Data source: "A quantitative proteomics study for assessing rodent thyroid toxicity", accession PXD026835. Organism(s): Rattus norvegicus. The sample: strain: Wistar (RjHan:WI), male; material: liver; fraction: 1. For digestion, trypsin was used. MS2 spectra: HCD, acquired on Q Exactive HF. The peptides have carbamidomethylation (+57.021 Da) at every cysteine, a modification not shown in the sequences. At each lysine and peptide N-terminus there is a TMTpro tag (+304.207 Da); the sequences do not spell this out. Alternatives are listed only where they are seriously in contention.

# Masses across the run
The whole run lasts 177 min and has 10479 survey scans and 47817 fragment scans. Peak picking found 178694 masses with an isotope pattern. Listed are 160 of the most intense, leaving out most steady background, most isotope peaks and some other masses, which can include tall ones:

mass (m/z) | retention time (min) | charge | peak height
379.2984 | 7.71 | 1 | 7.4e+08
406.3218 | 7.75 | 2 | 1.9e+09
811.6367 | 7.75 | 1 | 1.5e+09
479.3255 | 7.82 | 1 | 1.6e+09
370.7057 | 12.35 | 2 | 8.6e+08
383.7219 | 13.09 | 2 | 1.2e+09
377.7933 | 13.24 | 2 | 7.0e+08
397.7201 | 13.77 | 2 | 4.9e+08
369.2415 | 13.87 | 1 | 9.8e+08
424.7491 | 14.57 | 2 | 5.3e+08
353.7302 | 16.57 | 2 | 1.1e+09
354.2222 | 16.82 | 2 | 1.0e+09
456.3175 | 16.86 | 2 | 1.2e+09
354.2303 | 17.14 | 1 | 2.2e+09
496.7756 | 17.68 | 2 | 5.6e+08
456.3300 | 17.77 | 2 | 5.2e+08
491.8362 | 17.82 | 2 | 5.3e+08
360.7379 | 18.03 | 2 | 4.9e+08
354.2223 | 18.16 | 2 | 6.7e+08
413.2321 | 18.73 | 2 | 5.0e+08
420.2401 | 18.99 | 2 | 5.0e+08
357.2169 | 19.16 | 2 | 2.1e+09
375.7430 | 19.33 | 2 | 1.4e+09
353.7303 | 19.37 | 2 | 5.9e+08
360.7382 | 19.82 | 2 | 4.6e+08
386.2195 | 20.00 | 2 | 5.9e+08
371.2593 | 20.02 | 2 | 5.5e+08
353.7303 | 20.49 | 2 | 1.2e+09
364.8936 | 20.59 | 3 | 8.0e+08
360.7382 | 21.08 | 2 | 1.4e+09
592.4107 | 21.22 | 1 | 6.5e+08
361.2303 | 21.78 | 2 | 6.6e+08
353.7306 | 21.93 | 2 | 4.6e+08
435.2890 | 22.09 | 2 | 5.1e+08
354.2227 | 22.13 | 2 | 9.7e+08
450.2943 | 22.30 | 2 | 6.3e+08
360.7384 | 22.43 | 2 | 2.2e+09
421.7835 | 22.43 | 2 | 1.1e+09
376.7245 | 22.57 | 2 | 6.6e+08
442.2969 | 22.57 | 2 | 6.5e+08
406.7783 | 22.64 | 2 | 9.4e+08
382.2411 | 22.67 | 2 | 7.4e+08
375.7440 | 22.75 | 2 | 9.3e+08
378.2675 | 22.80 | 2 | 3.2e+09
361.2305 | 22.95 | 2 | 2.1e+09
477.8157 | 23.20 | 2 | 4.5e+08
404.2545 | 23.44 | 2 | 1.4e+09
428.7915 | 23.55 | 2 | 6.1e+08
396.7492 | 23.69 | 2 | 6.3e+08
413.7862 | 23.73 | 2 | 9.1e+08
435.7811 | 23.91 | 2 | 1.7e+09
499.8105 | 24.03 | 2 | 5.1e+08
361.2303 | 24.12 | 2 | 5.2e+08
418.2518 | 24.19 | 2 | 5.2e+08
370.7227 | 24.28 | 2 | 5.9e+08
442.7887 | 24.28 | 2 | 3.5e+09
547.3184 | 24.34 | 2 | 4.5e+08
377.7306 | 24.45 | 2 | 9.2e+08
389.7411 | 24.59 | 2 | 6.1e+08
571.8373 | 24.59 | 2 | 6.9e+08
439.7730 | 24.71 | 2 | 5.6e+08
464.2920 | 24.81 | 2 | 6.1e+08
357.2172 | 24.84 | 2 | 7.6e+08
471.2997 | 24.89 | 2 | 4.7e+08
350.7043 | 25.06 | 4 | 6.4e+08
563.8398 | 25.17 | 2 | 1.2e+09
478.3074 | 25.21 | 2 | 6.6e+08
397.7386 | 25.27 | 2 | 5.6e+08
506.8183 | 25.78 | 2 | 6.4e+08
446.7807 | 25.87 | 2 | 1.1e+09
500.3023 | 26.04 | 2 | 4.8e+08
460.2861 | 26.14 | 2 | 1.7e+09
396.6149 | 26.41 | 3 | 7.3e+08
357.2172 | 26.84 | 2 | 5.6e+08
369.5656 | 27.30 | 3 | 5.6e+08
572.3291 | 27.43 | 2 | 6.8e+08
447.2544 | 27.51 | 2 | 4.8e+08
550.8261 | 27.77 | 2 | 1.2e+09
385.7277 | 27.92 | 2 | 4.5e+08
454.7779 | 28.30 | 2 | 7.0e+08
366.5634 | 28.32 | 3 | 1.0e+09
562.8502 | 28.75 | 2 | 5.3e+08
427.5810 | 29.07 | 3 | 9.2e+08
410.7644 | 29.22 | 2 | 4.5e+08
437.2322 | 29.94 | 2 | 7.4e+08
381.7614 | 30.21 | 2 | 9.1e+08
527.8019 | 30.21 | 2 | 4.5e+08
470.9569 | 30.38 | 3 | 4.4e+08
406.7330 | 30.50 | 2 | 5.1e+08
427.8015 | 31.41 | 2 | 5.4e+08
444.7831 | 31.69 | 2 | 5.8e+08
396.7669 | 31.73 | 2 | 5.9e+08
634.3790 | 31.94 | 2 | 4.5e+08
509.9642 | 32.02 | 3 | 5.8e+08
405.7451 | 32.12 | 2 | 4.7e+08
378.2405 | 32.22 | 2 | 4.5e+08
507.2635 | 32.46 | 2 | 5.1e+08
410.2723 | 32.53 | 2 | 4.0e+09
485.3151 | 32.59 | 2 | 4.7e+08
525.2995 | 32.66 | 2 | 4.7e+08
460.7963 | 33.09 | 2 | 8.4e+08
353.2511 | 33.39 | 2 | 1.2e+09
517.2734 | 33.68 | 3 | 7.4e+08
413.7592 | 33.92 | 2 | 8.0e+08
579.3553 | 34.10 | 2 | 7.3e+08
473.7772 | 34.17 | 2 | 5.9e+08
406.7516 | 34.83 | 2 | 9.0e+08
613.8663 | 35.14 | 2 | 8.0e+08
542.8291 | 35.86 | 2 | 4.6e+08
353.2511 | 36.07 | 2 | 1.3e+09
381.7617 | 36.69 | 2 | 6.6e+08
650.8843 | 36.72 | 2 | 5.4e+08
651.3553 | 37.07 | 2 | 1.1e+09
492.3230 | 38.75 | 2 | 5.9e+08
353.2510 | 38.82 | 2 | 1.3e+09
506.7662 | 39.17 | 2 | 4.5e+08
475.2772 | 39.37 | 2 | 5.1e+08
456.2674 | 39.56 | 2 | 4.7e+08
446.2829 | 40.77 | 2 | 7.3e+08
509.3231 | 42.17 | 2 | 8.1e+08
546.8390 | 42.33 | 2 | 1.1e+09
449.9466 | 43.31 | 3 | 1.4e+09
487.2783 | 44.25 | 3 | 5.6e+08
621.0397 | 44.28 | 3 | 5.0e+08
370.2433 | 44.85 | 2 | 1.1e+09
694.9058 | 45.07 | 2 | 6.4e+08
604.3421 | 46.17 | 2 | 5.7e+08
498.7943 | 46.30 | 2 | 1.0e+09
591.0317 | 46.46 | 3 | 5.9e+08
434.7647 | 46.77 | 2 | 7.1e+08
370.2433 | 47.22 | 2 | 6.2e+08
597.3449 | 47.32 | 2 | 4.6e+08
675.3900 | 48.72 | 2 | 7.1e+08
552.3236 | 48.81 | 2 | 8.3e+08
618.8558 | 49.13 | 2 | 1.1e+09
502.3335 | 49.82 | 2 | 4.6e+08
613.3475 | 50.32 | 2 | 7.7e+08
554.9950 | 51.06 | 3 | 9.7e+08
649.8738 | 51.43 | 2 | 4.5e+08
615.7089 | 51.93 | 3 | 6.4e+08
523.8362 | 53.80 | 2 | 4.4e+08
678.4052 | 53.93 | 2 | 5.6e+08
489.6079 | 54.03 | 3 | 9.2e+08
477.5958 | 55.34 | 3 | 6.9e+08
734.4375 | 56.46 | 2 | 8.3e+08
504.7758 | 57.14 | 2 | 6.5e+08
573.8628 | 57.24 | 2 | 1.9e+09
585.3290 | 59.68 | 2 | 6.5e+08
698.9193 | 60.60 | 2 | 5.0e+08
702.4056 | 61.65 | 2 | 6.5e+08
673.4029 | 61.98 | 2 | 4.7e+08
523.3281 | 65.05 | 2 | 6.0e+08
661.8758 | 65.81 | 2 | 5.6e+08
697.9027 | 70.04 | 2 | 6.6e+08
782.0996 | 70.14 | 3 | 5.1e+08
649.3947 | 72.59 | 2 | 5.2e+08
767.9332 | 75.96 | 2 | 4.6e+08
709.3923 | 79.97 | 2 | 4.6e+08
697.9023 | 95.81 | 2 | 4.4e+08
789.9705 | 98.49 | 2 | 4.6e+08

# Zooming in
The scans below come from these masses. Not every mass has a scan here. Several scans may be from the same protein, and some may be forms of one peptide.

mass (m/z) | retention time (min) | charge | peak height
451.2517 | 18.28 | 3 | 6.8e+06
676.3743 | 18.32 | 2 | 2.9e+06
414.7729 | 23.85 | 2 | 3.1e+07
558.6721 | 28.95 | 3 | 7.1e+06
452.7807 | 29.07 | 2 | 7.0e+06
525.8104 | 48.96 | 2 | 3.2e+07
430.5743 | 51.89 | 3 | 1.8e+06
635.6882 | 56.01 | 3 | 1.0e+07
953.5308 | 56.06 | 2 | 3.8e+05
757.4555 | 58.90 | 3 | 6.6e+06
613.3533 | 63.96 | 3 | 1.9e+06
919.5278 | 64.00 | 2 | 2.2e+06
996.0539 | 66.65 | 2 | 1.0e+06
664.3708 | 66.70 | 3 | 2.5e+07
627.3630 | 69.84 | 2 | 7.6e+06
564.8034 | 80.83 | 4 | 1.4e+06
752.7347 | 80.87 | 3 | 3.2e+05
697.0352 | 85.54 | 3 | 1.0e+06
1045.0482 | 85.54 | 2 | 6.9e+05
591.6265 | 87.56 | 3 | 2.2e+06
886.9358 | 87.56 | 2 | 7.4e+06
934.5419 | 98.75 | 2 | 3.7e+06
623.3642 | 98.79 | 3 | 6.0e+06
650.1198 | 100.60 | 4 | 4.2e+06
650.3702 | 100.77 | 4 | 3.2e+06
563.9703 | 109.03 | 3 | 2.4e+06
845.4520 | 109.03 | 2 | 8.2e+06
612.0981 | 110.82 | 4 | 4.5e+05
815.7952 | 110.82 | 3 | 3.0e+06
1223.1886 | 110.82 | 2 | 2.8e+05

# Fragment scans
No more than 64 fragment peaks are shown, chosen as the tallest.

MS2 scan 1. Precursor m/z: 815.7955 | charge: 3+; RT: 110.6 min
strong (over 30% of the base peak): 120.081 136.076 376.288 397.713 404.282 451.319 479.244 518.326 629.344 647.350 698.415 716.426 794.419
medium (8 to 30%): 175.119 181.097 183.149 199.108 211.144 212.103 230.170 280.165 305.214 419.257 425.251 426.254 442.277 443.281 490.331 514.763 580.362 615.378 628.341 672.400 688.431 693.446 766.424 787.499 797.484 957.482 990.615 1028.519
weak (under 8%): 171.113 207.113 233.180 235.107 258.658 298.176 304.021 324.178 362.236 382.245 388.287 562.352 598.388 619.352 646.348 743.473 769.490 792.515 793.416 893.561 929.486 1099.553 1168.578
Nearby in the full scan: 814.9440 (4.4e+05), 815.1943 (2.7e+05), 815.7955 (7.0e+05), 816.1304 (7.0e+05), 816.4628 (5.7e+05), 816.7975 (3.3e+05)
Interpretation: GGPMFYAASVGLPTVLEK (confidence 99%)
Matched peaks: 120.081 is immonium F, 136.076 is immonium Y, 171.113 is internal-GL, 181.097 is internal-PT-H2O, 183.149 is internal-LP-CO, 199.108 is internal-PT, 207.113 is internal-YA-CO, 211.144 is internal-LP, 235.107 is internal-YA, 280.165 is internal-PTV-H2O, 298.176 is internal-PTV, 305.214 is whole tag, 362.236 is b1, 419.257 is b2, 451.319 is y1, 562.352 is y2-H2O, 580.362 is y2, 619.352 is a4, 629.344 is b4-H2O, 647.350 is b4, 693.446 is y3, 766.424 is a5, 792.515 is y4, 794.419 is b5, 893.561 is y5, 929.486 is a6, 957.482 is b6, 990.615 is y6, 1028.519 is b7, 1099.553 is b8, 1168.578 is b9-H2O

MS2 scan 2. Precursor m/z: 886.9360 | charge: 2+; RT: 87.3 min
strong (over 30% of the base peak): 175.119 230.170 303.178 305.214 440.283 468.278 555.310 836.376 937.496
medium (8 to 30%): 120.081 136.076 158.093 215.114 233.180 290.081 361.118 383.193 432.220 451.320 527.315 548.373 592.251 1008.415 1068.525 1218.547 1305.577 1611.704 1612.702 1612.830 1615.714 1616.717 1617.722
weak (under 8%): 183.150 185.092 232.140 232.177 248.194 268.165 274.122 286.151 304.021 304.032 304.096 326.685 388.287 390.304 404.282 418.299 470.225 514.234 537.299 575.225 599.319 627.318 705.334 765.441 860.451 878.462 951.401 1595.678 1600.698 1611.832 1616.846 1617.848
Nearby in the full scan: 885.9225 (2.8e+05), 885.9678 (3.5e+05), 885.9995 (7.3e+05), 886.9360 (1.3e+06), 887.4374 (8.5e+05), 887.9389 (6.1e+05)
Interpretation: YSPLGDMLCEAGR (confidence 99%)
Matched peaks: 136.076 is immonium Y, 158.093 is y1-NH3, 175.119 is y1, 185.092 is internal-SP, 215.114 is y2-NH3, 232.140 is y2, 268.165 is internal-PLG, 274.122 is internal-LC, 286.151 is y3-NH3, 290.081 is internal-CE, 303.178 is y3, 304.096 is internal-GDM, 305.214 is whole tag, 361.118 is internal-CEA, 383.193 is internal-PLGD, 432.220 is y4, 440.283 is a1, 468.278 is b1, 514.234 is internal-PLGDM, 527.315 is a2, 537.299 is b2-H2O, 555.310 is b2, 575.225 is y5-NH3, 592.251 is y5, 627.318 is internal-PLGDML, 705.334 is y6, 765.441 is b4, 836.376 is y7, 937.496 is b6, 951.401 is y8, 1008.415 is y9

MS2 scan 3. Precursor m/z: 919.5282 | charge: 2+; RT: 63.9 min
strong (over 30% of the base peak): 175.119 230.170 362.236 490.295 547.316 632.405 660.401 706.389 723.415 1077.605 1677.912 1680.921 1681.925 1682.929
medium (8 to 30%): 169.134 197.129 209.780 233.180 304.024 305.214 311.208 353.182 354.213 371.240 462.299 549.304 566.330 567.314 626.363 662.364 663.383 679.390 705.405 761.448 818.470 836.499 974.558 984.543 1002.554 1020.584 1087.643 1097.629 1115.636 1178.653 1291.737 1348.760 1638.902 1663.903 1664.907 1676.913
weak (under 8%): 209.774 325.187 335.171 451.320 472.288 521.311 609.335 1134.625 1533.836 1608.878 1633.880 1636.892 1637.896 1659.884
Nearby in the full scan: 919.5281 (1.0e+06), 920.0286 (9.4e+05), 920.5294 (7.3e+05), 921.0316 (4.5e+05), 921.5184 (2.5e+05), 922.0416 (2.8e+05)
Interpretation: GQGLTGPSLPPGTPVR (confidence 99%)
Matched peaks: 169.134 is internal-PV-CO, 175.119 is y1, 197.129 is internal-PV, 305.214 is whole tag, 353.182 is internal-PPGT, 354.213 is y3-NH3, 362.236 is b1, 371.240 is y3, 462.299 is a2, 472.288 is y4, 490.295 is b2, 547.316 is b3, 549.304 is internal-PSLPPG, 609.335 is y6-NH3, 626.363 is y6, 632.405 is a4, 660.401 is b4, 705.405 is y7-H2O, 706.389 is y7-NH3, 723.415 is y7, 761.448 is b5, 818.470 is b6, 836.499 is y8, 974.558 is a8, 984.543 is b8-H2O, 1002.554 is b8, 1020.584 is y10, 1077.605 is y11, 1087.643 is a9, 1097.629 is b9-H2O, 1115.636 is b9, 1178.653 is y12, 1291.737 is y13, 1348.760 is y14

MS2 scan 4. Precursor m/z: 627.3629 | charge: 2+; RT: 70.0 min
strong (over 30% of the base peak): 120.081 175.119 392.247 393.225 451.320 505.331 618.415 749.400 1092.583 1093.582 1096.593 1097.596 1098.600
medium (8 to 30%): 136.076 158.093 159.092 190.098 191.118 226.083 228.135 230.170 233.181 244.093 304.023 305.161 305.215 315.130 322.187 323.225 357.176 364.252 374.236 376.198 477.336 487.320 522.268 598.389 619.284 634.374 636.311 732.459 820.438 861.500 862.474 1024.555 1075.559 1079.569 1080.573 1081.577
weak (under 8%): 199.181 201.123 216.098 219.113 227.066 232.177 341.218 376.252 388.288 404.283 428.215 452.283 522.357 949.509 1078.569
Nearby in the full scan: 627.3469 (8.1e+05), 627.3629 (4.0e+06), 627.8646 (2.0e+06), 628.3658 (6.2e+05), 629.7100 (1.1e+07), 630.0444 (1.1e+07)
Interpretation: SLINEAFR (confidence 99%)
Matched peaks: 120.081 is immonium F, 158.093 is y1-NH3, 175.119 is y1, 191.118 is internal-AF-CO, 216.098 is internal-NE-CO, 219.113 is internal-AF, 226.083 is internal-NE-H2O, 228.135 is internal-IN, 244.093 is internal-NE, 305.161 is y2-NH3, 305.215 is whole tag, 315.130 is internal-NEA, 322.187 is y2, 341.218 is internal-LIN, 357.176 is internal-INE, 364.252 is a1, 376.198 is y3-NH3, 392.247 is b1, 393.225 is y3, 428.215 is internal-INEA, 477.336 is a2, 487.320 is b2-H2O, 505.331 is b2, 522.268 is y4, 618.415 is b3, 619.284 is y5-NH3, 636.311 is y5, 732.459 is b4, 749.400 is y6, 861.500 is b5, 862.474 is y7

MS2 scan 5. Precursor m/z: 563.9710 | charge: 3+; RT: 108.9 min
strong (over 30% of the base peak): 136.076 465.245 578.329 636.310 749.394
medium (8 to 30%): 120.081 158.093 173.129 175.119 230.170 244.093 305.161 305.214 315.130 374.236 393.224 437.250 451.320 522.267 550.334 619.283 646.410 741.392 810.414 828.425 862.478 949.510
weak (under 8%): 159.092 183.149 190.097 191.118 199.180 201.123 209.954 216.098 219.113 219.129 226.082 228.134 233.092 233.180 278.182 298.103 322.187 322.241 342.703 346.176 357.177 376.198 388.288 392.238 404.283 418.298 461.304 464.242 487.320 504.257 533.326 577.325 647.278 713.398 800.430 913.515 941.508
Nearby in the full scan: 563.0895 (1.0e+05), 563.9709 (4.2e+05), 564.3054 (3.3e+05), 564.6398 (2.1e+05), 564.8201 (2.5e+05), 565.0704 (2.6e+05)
Relative to scan 4, the neutral mass is about 436.18 Da heavier. Recurring here: scan 4's y1, y2, y3, y4, y5, y6 and y7. Shifted by that mass: scan 4's b1 to 828.425 (b4 here), b2 to 941.508 (b5 here).
Interpretation: CLYSLINEAFR (confidence 99%)
Matched peaks: 120.081 is immonium F, 136.076 is immonium Y, 158.093 is y1-NH3, 173.129 is internal-SL-CO, 175.119 is y1, 191.118 is internal-AF-CO, 201.123 is internal-SL, 216.098 is internal-NE-CO, 219.113 is internal-AF, 226.082 is internal-NE-H2O, 228.134 is internal-IN, 244.093 is internal-NE, 305.161 is y2-NH3, 305.214 is whole tag, 315.130 is internal-NEA, 322.187 is y2, 357.177 is internal-INE, 376.198 is y3-NH3, 393.224 is y3, 437.250 is a1, 465.245 is b1, 504.257 is y4-H2O, 522.267 is y4, 550.334 is a2, 578.329 is b2, 619.283 is y5-NH3, 636.310 is y5, 713.398 is a3, 741.392 is b3, 749.394 is y6, 800.430 is a4, 810.414 is b4-H2O, 828.425 is b4, 862.478 is y7, 913.515 is a5, 941.508 is b5, 949.510 is y8

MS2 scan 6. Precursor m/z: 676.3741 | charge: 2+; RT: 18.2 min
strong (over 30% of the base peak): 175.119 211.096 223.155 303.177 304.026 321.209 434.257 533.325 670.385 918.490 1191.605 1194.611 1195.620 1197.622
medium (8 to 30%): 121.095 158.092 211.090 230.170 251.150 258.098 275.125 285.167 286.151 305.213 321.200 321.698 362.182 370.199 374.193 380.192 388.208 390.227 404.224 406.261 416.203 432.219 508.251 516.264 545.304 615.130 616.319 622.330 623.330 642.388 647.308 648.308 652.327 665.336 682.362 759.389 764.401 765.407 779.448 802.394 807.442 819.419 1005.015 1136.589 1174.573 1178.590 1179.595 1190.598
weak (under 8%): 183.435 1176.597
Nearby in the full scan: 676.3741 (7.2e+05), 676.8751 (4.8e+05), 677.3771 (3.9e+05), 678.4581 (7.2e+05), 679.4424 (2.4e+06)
Interpretation: EVHHIEQR (confidence 99%)
Matched peaks: 158.092 is y1-NH3, 175.119 is y1, 285.167 is y2-H2O, 286.151 is y2-NH3, 303.177 is y2, 305.213 is whole tag, 362.182 is internal-HIE-H2O, 374.193 is internal-VHH, 380.192 is internal-HIE, 388.208 is internal-HHI, 404.224 is b4^2, 406.261 is a1, 432.219 is y3, 434.257 is b1, 508.251 is internal-HIEQ, 533.325 is b2, 545.304 is y4, 642.388 is a3, 665.336 is y5-NH3, 670.385 is b3, 682.362 is y5, 779.448 is a4, 802.394 is y6-NH3, 807.442 is b4, 819.419 is y6, 918.490 is y7

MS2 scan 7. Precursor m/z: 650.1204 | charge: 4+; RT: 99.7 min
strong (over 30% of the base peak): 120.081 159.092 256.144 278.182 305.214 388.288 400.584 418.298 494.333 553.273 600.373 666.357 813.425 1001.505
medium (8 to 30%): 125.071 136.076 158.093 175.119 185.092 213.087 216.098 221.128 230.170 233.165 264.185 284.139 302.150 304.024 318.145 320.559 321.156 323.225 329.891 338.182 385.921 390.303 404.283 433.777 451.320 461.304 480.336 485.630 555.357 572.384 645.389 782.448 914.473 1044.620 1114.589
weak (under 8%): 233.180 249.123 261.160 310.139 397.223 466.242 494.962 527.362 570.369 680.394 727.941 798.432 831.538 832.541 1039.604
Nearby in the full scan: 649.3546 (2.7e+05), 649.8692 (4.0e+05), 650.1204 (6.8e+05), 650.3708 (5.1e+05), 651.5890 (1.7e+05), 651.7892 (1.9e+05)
Interpretation: IHKPDPWLSTFLSQYR at M+1 (confidence 99%)
Matched peaks: 120.081 is immonium F, 136.076 is immonium Y, 158.093 is y1-NH3, 159.092 is immonium W, 175.119 is y1, 185.092 is internal-PD-CO, 213.087 is internal-PD, 216.098 is internal-SQ, 221.128 is internal-TF-CO, 233.165 is internal-FL-CO, 249.123 is internal-TF, 256.144 is internal-PW-CO, 261.160 is internal-FL, 278.182 is b2^2, 284.139 is internal-PW, 305.214 is whole tag, 310.139 is internal-PDP, 321.156 is y2-NH3, 329.891 is b3^3, 338.182 is y2, 390.303 is a1, 397.223 is internal-PWL, 400.584 is b5^3, 418.298 is b1, 466.242 is y3, 494.333 is b3^2, 494.962 is b7^3, 527.362 is a2, 553.273 is y4, 555.357 is b2, 570.369 is internal-HK, 600.373 is b5^2, 645.389 is internal-KPD, 666.357 is y5, 782.448 is internal-HKPD, 813.425 is y6, 914.473 is y7, 1001.505 is y8, 1114.589 is y9

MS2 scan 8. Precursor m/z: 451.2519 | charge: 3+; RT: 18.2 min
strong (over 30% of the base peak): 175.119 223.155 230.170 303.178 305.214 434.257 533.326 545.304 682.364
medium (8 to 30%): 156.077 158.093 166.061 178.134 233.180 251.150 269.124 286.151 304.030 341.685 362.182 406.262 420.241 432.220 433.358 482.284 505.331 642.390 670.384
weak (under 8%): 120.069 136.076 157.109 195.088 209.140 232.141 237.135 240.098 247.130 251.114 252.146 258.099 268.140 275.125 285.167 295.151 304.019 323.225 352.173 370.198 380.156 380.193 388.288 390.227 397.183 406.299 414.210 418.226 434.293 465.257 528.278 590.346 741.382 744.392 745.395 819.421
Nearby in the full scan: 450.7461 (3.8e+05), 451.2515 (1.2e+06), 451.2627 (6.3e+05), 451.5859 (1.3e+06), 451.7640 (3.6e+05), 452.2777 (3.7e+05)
The same neutral mass as scan 6, at another charge and at about the same time. The peaks in common include scan 6's b2, b3, y1, y2, y3, y4, y5 and y6.
Interpretation: EVHHIEQR (confidence 99%)
Matched peaks: 157.109 is y1-H2O, 158.093 is y1-NH3, 175.119 is y1, 209.140 is internal-VH-CO, 223.155 is internal-HI-CO, 237.135 is internal-VH, 247.130 is internal-HH-CO, 251.150 is internal-HI, 275.125 is internal-HH, 285.167 is y2-H2O, 286.151 is y2-NH3, 303.178 is y2, 305.214 is whole tag, 341.685 is y5^2, 362.182 is internal-HIE-H2O, 380.193 is internal-HIE, 406.262 is a1, 414.210 is y3-H2O, 432.220 is y3, 434.257 is b1, 505.331 is a2, 528.278 is y4-NH3, 533.326 is b2, 545.304 is y4, 642.390 is a3, 670.384 is b3, 682.364 is y5, 819.421 is y6

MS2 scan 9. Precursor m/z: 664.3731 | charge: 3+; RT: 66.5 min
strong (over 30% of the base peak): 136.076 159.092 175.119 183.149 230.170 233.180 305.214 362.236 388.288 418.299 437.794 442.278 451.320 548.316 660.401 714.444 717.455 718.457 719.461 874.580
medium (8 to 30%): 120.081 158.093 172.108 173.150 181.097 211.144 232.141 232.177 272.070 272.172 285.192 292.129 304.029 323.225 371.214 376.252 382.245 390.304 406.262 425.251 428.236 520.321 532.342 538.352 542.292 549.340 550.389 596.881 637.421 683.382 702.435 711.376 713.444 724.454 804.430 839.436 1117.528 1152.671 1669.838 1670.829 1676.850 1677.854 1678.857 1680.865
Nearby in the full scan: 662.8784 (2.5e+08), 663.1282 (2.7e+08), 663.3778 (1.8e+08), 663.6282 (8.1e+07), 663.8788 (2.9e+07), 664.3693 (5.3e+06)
Interpretation: GWYQYDKPLGR (confidence 99%)
Matched peaks: 136.076 is immonium Y, 158.093 is y1-NH3, 159.092 is immonium W, 175.119 is y1, 232.141 is y2, 305.214 is whole tag, 362.236 is b1, 425.251 is y4-NH3, 437.794 is y5^2, 442.278 is y4, 520.321 is a2, 548.316 is b2, 683.382 is a3, 711.376 is b3, 839.436 is b4, 874.580 is y5, 1117.528 is b6, 1152.671 is y7

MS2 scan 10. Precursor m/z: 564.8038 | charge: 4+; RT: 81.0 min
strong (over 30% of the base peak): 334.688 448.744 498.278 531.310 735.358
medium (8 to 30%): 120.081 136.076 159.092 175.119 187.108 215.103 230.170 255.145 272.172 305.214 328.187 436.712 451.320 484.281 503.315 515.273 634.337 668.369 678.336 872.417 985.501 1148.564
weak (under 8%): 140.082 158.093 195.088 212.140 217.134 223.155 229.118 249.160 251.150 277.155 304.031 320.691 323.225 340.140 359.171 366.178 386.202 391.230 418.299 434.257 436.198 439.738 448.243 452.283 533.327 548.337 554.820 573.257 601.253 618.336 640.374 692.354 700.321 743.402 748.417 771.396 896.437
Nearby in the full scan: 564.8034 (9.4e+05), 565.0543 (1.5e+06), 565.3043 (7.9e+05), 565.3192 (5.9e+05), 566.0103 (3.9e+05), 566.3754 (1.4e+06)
Interpretation: PEHIDVIYLHGYGWPR (confidence 99%)
Matched peaks: 136.076 is immonium Y, 158.093 is y1-NH3, 159.092 is immonium W, 175.119 is y1, 187.108 is internal-DV-CO, 195.088 is internal-HG, 215.103 is internal-DV, 223.155 is internal-HI-CO, 229.118 is internal-ID, 249.160 is internal-IY-CO, 251.150 is internal-HI, 255.145 is y2-NH3, 272.172 is y2, 277.155 is internal-IY, 305.214 is whole tag, 328.187 is internal-IDV, 334.688 is b3^2, 366.178 is internal-HID, 391.230 is b4^2, 436.712 is y7^2, 439.738 is b5-H2O^2, 448.744 is b5^2, 498.278 is b6^2, 503.315 is a2, 515.273 is y4, 531.310 is b2, 554.820 is b7^2, 640.374 is a3, 668.369 is b3, 678.336 is y5, 735.358 is y6, 872.417 is y7, 985.501 is y8, 1148.564 is y9

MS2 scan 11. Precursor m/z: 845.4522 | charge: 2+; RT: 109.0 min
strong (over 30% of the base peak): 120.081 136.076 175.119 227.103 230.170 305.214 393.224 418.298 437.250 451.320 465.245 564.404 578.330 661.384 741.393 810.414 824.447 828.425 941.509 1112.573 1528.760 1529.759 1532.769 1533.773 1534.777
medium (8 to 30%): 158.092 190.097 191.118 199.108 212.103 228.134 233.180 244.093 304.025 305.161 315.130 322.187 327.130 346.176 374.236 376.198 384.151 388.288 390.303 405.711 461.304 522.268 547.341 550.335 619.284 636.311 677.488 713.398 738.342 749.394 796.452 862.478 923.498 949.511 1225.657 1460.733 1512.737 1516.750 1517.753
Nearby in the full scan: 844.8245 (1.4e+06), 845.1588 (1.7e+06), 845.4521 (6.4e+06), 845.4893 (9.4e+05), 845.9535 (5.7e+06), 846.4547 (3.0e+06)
The same neutral mass as scan 5, at another charge and at about the same time. The peaks in common include that scan's y1, y2, y3, y4, y5, y6, y7 and y8.
Interpretation: CLYSLINEAFR (confidence 99%)
Matched peaks: 120.081 is immonium F, 136.076 is immonium Y, 158.092 is y1-NH3, 175.119 is y1, 228.134 is internal-IN, 244.093 is internal-NE, 305.161 is y2-NH3, 305.214 is whole tag, 315.130 is internal-NEA, 322.187 is y2, 376.198 is y3-NH3, 393.224 is y3, 437.250 is a1, 465.245 is b1, 522.268 is y4, 550.335 is a2, 578.330 is b2, 619.284 is y5-NH3, 636.311 is y5, 713.398 is a3, 741.393 is b3, 749.394 is y6, 810.414 is b4-H2O, 828.425 is b4, 862.478 is y7, 923.498 is b5-H2O, 941.509 is b5, 949.511 is y8, 1112.573 is y9, 1225.657 is y10

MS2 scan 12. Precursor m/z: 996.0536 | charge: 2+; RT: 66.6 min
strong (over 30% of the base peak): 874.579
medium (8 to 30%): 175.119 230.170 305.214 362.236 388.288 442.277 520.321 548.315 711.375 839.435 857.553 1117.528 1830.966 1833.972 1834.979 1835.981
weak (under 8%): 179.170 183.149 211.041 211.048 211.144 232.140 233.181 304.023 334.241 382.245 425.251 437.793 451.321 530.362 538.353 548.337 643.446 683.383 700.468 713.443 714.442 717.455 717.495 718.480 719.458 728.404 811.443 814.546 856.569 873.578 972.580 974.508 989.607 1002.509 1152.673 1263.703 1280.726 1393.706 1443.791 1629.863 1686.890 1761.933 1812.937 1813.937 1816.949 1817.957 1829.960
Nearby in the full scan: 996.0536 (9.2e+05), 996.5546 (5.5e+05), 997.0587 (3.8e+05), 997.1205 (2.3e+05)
The same neutral mass as scan 9, at another charge and at about the same time. Shared peaks include scan 9's b4, b6, y1, y2, y4, y5, y5^2 and y7.
Interpretation: GWYQYDKPLGR (confidence 99%)
Matched peaks: 175.119 is y1, 183.149 is internal-PL-CO, 211.144 is internal-PL, 232.140 is y2, 305.214 is whole tag, 334.241 is a1, 362.236 is b1, 425.251 is y4-NH3, 437.793 is y5^2, 442.277 is y4, 520.321 is a2, 530.362 is internal-KP, 548.315 is b2, 548.337 is internal-DK, 643.446 is internal-KPL, 683.383 is a3, 700.468 is internal-KPLG, 711.375 is b3, 811.443 is a4, 839.435 is b4, 857.553 is y5-NH3, 874.579 is y5, 972.580 is y6-NH3, 974.508 is a5, 989.607 is y6, 1002.509 is b5, 1117.528 is b6, 1152.673 is y7, 1263.703 is y8-NH3, 1280.726 is y8, 1443.791 is y9, 1629.863 is y10

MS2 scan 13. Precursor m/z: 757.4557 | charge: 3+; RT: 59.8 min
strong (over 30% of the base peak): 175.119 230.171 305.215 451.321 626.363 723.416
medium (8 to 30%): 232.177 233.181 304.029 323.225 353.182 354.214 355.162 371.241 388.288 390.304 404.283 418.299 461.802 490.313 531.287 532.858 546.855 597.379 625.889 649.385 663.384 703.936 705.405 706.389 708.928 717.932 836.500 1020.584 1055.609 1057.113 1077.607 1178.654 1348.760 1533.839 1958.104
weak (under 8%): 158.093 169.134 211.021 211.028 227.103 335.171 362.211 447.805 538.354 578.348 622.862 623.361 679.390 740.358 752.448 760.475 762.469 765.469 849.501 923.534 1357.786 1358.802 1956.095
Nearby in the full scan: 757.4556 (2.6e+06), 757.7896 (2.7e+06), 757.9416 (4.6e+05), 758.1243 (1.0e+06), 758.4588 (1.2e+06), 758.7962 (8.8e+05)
Relative to scan 3, this peptide measures about 432.30 Da heavier. Shared peaks include scan 3's y3, y6, y7, y8, y10, y11, y12 and y14.
Interpretation: KGQGLTGPSLPPGTPVR (confidence 99%)
Matched peaks: 158.093 is y1-NH3, 175.119 is y1, 305.215 is whole tag, 353.182 is internal-PPGT, 354.214 is y3-NH3, 362.211 is y7^2, 371.241 is y3, 461.802 is b3^2, 490.313 is b4^2, 546.855 is b5^2, 597.379 is b6^2, 625.889 is b7^2, 626.363 is y6, 705.405 is y7-H2O, 706.389 is y7-NH3, 708.928 is b9-H2O^2, 717.932 is b9^2, 723.416 is y7, 765.469 is b10-H2O^2, 836.500 is y8, 923.534 is y9, 1020.584 is y10, 1077.607 is y11, 1178.654 is y12, 1348.760 is y14, 1533.839 is y16

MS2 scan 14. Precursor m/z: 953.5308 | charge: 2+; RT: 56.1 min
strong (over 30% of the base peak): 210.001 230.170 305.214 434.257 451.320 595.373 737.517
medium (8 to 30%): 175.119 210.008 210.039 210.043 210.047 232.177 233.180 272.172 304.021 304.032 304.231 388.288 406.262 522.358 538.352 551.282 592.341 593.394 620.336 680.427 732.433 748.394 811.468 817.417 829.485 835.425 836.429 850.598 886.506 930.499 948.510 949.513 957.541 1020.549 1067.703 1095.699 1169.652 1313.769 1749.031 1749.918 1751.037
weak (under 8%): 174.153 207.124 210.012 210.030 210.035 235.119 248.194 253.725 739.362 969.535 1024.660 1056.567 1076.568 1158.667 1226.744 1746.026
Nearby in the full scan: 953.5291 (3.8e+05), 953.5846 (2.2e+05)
Interpretation: EWQSLAGPHGSK at M+1 (confidence 99%)
Matched peaks: 305.214 is whole tag, 406.262 is a1, 434.257 is b1, 451.320 is y1, 538.352 is y2, 592.341 is a2, 595.373 is y3, 620.336 is b2, 732.433 is y4, 748.394 is b3, 811.468 is y5-H2O, 817.417 is b4-H2O, 829.485 is y5, 835.425 is b4, 836.429 is b4 M+1, 886.506 is y6, 930.499 is b5-H2O, 948.510 is b5, 949.513 is b5 M+1, 957.541 is y7, 1076.568 is b7

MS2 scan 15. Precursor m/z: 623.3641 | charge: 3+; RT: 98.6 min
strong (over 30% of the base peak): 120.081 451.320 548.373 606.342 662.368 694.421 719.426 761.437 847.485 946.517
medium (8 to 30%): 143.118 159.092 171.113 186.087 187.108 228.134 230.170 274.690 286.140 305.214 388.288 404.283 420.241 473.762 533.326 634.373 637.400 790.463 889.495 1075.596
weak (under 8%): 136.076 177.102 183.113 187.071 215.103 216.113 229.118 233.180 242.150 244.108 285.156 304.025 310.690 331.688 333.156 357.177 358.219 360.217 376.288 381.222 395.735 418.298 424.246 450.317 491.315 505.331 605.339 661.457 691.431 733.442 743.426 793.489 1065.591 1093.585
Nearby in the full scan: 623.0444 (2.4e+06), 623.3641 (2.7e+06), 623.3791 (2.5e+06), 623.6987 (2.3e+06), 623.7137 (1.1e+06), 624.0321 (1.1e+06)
Interpretation: VSDLAGLDVGWK (confidence 99%)
Matched peaks: 159.092 is immonium W, 242.150 is internal-LAG, 286.140 is internal-GLD, 305.214 is whole tag, 310.690 is y2-NH3^2, 357.177 is internal-DLAG, 376.288 is a1, 404.283 is b1, 451.320 is y1, 491.315 is b2, 606.342 is b3, 637.400 is y2, 691.431 is a4, 694.421 is y3, 719.426 is b4, 790.463 is b5, 793.489 is y4, 847.485 is b6, 1075.596 is b8
Probably mixed in: DIEVQGFLIPK, 3+, precursor 623.04. Ions: 533.326 is b2, 548.373 is y2, 661.457 is y3, 662.368 is b3, 761.437 is b4, 889.495 is b5, 946.517 is b6, 1093.585 is b7

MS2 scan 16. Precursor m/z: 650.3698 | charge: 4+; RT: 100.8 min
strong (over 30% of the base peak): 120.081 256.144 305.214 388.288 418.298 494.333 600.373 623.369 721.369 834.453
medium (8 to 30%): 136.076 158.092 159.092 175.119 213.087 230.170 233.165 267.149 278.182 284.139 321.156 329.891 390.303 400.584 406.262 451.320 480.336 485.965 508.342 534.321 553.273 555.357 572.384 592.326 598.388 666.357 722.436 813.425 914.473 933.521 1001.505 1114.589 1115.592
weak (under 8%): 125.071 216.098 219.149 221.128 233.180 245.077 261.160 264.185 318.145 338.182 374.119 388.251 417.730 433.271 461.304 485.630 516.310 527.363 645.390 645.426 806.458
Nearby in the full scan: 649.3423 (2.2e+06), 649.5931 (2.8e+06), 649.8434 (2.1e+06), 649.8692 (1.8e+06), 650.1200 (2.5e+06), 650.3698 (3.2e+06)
Interpretation: IHKPDPWLSTFLSQYR at M+2 (confidence 99%)
Matched peaks: 120.081 is immonium F, 136.076 is immonium Y, 158.092 is y1-NH3, 159.092 is immonium W, 175.119 is y1, 213.087 is internal-PD, 216.098 is internal-SQ, 233.165 is internal-FL-CO, 256.144 is internal-PW-CO, 261.160 is internal-FL, 278.182 is b2^2, 284.139 is internal-PW, 305.214 is whole tag, 321.156 is y2-NH3, 329.891 is b3^3, 338.182 is y2, 390.303 is a1, 400.584 is b5^3, 418.298 is b1, 494.333 is b3^2, 527.363 is a2, 553.273 is y4, 555.357 is b2, 600.373 is b5^2, 645.390 is internal-KPD, 666.357 is y5, 813.425 is y6, 914.473 is y7, 1001.505 is y8, 1114.589 is y9, 1115.592 is y9 M+1

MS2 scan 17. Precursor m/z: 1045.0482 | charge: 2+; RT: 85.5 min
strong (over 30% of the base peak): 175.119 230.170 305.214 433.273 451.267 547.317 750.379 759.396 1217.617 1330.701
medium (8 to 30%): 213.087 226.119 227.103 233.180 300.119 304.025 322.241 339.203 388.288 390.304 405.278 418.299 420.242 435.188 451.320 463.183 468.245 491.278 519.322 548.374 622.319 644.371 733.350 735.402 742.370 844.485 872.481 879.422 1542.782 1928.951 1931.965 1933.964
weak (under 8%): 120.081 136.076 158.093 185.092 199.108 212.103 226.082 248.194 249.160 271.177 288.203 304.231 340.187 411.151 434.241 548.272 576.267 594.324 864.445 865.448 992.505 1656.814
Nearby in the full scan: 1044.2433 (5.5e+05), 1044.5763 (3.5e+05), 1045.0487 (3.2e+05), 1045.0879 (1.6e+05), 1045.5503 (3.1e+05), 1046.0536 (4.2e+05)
Interpretation: QNPDIPQLEPSDYLR (confidence 99%)
Matched peaks: 136.076 is immonium Y, 158.093 is y1-NH3, 175.119 is y1, 185.092 is internal-PS, 199.108 is internal-EP-CO, 212.103 is internal-NP, 213.087 is internal-PD, 226.119 is internal-PQ, 227.103 is internal-EP, 271.177 is y2-NH3, 288.203 is y2, 300.119 is internal-PSD, 305.214 is whole tag, 339.203 is internal-IPQ, 340.187 is internal-LEP, 405.278 is a1, 433.273 is b1, 434.241 is y3-NH3, 451.267 is y3, 463.183 is internal-PSDY, 468.245 is internal-PQLE, 519.322 is a2, 547.317 is b2, 576.267 is internal-PSDYL, 644.371 is b3, 733.350 is y6-NH3, 742.370 is b4-NH3, 750.379 is y6, 759.396 is b4, 844.485 is a5, 872.481 is b5, 879.422 is y7, 992.505 is y8, 1217.617 is y10, 1330.701 is y11, 1542.782 is y13, 1656.814 is y14

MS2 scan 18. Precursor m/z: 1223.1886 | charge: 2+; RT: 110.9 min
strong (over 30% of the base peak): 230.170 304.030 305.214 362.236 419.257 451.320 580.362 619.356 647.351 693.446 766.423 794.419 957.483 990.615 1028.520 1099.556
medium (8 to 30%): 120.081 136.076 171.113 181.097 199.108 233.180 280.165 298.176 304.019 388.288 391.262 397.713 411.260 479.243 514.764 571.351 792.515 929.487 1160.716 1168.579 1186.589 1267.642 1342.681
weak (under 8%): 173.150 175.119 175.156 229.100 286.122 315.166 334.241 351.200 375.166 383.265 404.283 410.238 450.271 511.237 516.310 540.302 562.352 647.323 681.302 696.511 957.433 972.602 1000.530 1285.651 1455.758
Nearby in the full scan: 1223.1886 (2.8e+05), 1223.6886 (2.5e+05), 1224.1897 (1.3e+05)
The same neutral mass as scan 1, at another charge and at about the same time. Shared peaks include that scan's b6, b7, b8, y1, y2, y3, y4 and y6.
Interpretation: GGPMFYAASVGLPTVLEK (confidence 99%)
Matched peaks: 120.081 is immonium F, 136.076 is immonium Y, 171.113 is internal-GL, 181.097 is internal-PT-H2O, 199.108 is internal-PT, 229.100 is internal-PM, 280.165 is internal-PTV-H2O, 286.122 is internal-GPM, 298.176 is internal-PTV, 305.214 is whole tag, 315.166 is internal-ASVG, 334.241 is a1, 362.236 is b1, 391.262 is a2, 411.260 is internal-LPTV, 419.257 is b2, 451.320 is y1, 516.310 is b3, 540.302 is internal-PTVLE, 562.352 is y2-H2O, 580.362 is y2, 619.356 is a4, 647.351 is b4, 681.302 is internal-PMFYAA, 693.446 is y3, 766.423 is a5, 792.515 is y4, 794.419 is b5, 929.487 is a6, 957.483 is b6, 972.602 is y6-H2O, 990.615 is y6, 1000.530 is a7, 1028.520 is b7, 1099.556 is b8, 1160.716 is y8, 1168.579 is b9-H2O, 1186.589 is b9, 1267.642 is b10-H2O, 1285.651 is b10, 1342.681 is b11, 1455.758 is b12

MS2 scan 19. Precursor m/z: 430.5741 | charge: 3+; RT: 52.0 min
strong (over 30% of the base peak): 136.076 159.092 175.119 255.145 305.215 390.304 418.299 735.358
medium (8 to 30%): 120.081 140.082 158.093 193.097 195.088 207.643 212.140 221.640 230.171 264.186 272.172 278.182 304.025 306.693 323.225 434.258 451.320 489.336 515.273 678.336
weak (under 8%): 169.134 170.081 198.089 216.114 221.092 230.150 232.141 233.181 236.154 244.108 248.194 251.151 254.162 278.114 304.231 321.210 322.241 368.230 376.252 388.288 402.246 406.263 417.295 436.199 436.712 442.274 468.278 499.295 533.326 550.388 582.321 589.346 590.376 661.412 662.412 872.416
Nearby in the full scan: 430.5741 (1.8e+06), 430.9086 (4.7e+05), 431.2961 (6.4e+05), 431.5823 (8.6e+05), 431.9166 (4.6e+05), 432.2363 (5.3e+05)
Against scan 10, this peptide measures about 966.49 Da lighter. Shared peaks include that scan's y1, y2, y4, y5, y6, y7 and y7^2.
Interpretation: LHGYGWPR (confidence 99%)
Matched peaks: 136.076 is immonium Y, 158.093 is y1-NH3, 159.092 is immonium W, 175.119 is y1, 193.097 is internal-GY-CO, 195.088 is internal-HG, 216.114 is internal-GW-CO, 221.092 is internal-GY, 244.108 is internal-GW, 254.162 is y2-H2O, 255.145 is y2-NH3, 272.172 is y2, 278.114 is internal-GYG, 278.182 is b2^2, 305.215 is whole tag, 306.693 is b3^2, 390.304 is a1, 418.299 is b1, 436.712 is y7^2, 515.273 is y4, 678.336 is y5, 735.358 is y6, 872.416 is y7

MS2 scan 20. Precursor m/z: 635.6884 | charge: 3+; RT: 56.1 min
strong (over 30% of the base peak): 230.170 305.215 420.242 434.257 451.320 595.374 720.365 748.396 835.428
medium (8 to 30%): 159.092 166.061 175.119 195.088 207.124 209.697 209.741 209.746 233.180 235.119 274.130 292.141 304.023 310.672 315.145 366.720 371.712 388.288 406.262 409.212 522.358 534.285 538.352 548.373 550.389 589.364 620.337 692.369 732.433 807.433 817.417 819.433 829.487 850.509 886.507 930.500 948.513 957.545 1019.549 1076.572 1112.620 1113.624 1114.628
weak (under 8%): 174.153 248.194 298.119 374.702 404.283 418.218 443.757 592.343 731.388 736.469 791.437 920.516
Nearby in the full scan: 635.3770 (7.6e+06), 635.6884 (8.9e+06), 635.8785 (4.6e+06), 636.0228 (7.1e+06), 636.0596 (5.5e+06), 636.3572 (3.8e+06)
Interpretation: EWQSLAGPHGSK (confidence 99%)
Matched peaks: 159.092 is immonium W, 195.088 is internal-HG, 207.124 is internal-PH-CO, 235.119 is internal-PH, 292.141 is internal-GPH, 305.215 is whole tag, 315.145 is internal-WQ, 366.720 is y4^2, 406.262 is a1, 434.257 is b1, 443.757 is y6^2, 451.320 is y1, 538.352 is y2, 592.343 is a2, 595.374 is y3, 620.337 is b2, 732.433 is y4, 748.396 is b3, 807.433 is a4, 817.417 is b4-H2O, 829.487 is y5, 835.428 is b4, 886.507 is y6, 920.516 is a5, 930.500 is b5-H2O, 948.513 is b5, 957.545 is y7, 1019.549 is b6, 1076.572 is b7

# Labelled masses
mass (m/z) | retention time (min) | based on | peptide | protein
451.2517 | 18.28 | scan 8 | EVHHIEQR | Ehhadh
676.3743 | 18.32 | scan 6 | EVHHIEQR | Ehhadh
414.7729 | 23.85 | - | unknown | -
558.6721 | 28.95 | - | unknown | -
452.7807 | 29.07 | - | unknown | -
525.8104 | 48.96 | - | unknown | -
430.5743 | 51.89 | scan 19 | LHGYGWPR | Ehhadh
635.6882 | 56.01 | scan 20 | EWQSLAGPHGSK | Ehhadh
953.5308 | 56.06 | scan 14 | EWQSLAGPHGSK at M+1 | Ehhadh
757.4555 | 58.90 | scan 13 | KGQGLTGPSLPPGTPVR | Ehhadh
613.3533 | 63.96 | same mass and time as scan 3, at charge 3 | GQGLTGPSLPPGTPVR | Ehhadh
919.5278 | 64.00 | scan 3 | GQGLTGPSLPPGTPVR | Ehhadh
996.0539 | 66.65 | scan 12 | GWYQYDKPLGR | Ehhadh
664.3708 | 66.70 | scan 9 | GWYQYDKPLGR | Ehhadh
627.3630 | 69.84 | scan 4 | SLINEAFR | Ehhadh
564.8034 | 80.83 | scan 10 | PEHIDVIYLHGYGWPR | Ehhadh
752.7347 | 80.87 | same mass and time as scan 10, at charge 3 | PEHIDVIYLHGYGWPR | Ehhadh
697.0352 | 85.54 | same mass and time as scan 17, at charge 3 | QNPDIPQLEPSDYLR | Ehhadh
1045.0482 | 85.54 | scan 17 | QNPDIPQLEPSDYLR | Ehhadh
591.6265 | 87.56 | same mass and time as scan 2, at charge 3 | YSPLGDMLCEAGR | Ehhadh
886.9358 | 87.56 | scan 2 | YSPLGDMLCEAGR | Ehhadh
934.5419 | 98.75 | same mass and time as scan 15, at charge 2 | VSDLAGLDVGWK | Ehhadh
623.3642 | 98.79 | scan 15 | VSDLAGLDVGWK | Ehhadh
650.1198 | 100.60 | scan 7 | IHKPDPWLSTFLSQYR at M+1 | Ehhadh
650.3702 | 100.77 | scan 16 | IHKPDPWLSTFLSQYR at M+2 | Ehhadh
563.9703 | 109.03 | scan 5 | CLYSLINEAFR | Ehhadh
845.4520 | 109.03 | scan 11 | CLYSLINEAFR | Ehhadh
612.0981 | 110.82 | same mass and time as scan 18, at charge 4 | GGPMFYAASVGLPTVLEK | Ehhadh
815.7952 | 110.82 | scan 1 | GGPMFYAASVGLPTVLEK | Ehhadh
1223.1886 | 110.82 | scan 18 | GGPMFYAASVGLPTVLEK | Ehhadh

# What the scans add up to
- Scans 1, 2, 3, 4, 5, 6, 7, 8, 9, 10, 11, 12, 13, 14, 15, 16, 17, 18, 19 and 20: 14 peptides of Peroxisomal bifunctional enzyme (Ehhadh, P07896). These scans cover residues 520-531, 534-550, 557-569, 577-611, 622-632, 642-657, 660-677, 684-698 and 710-721 of its 722 residues.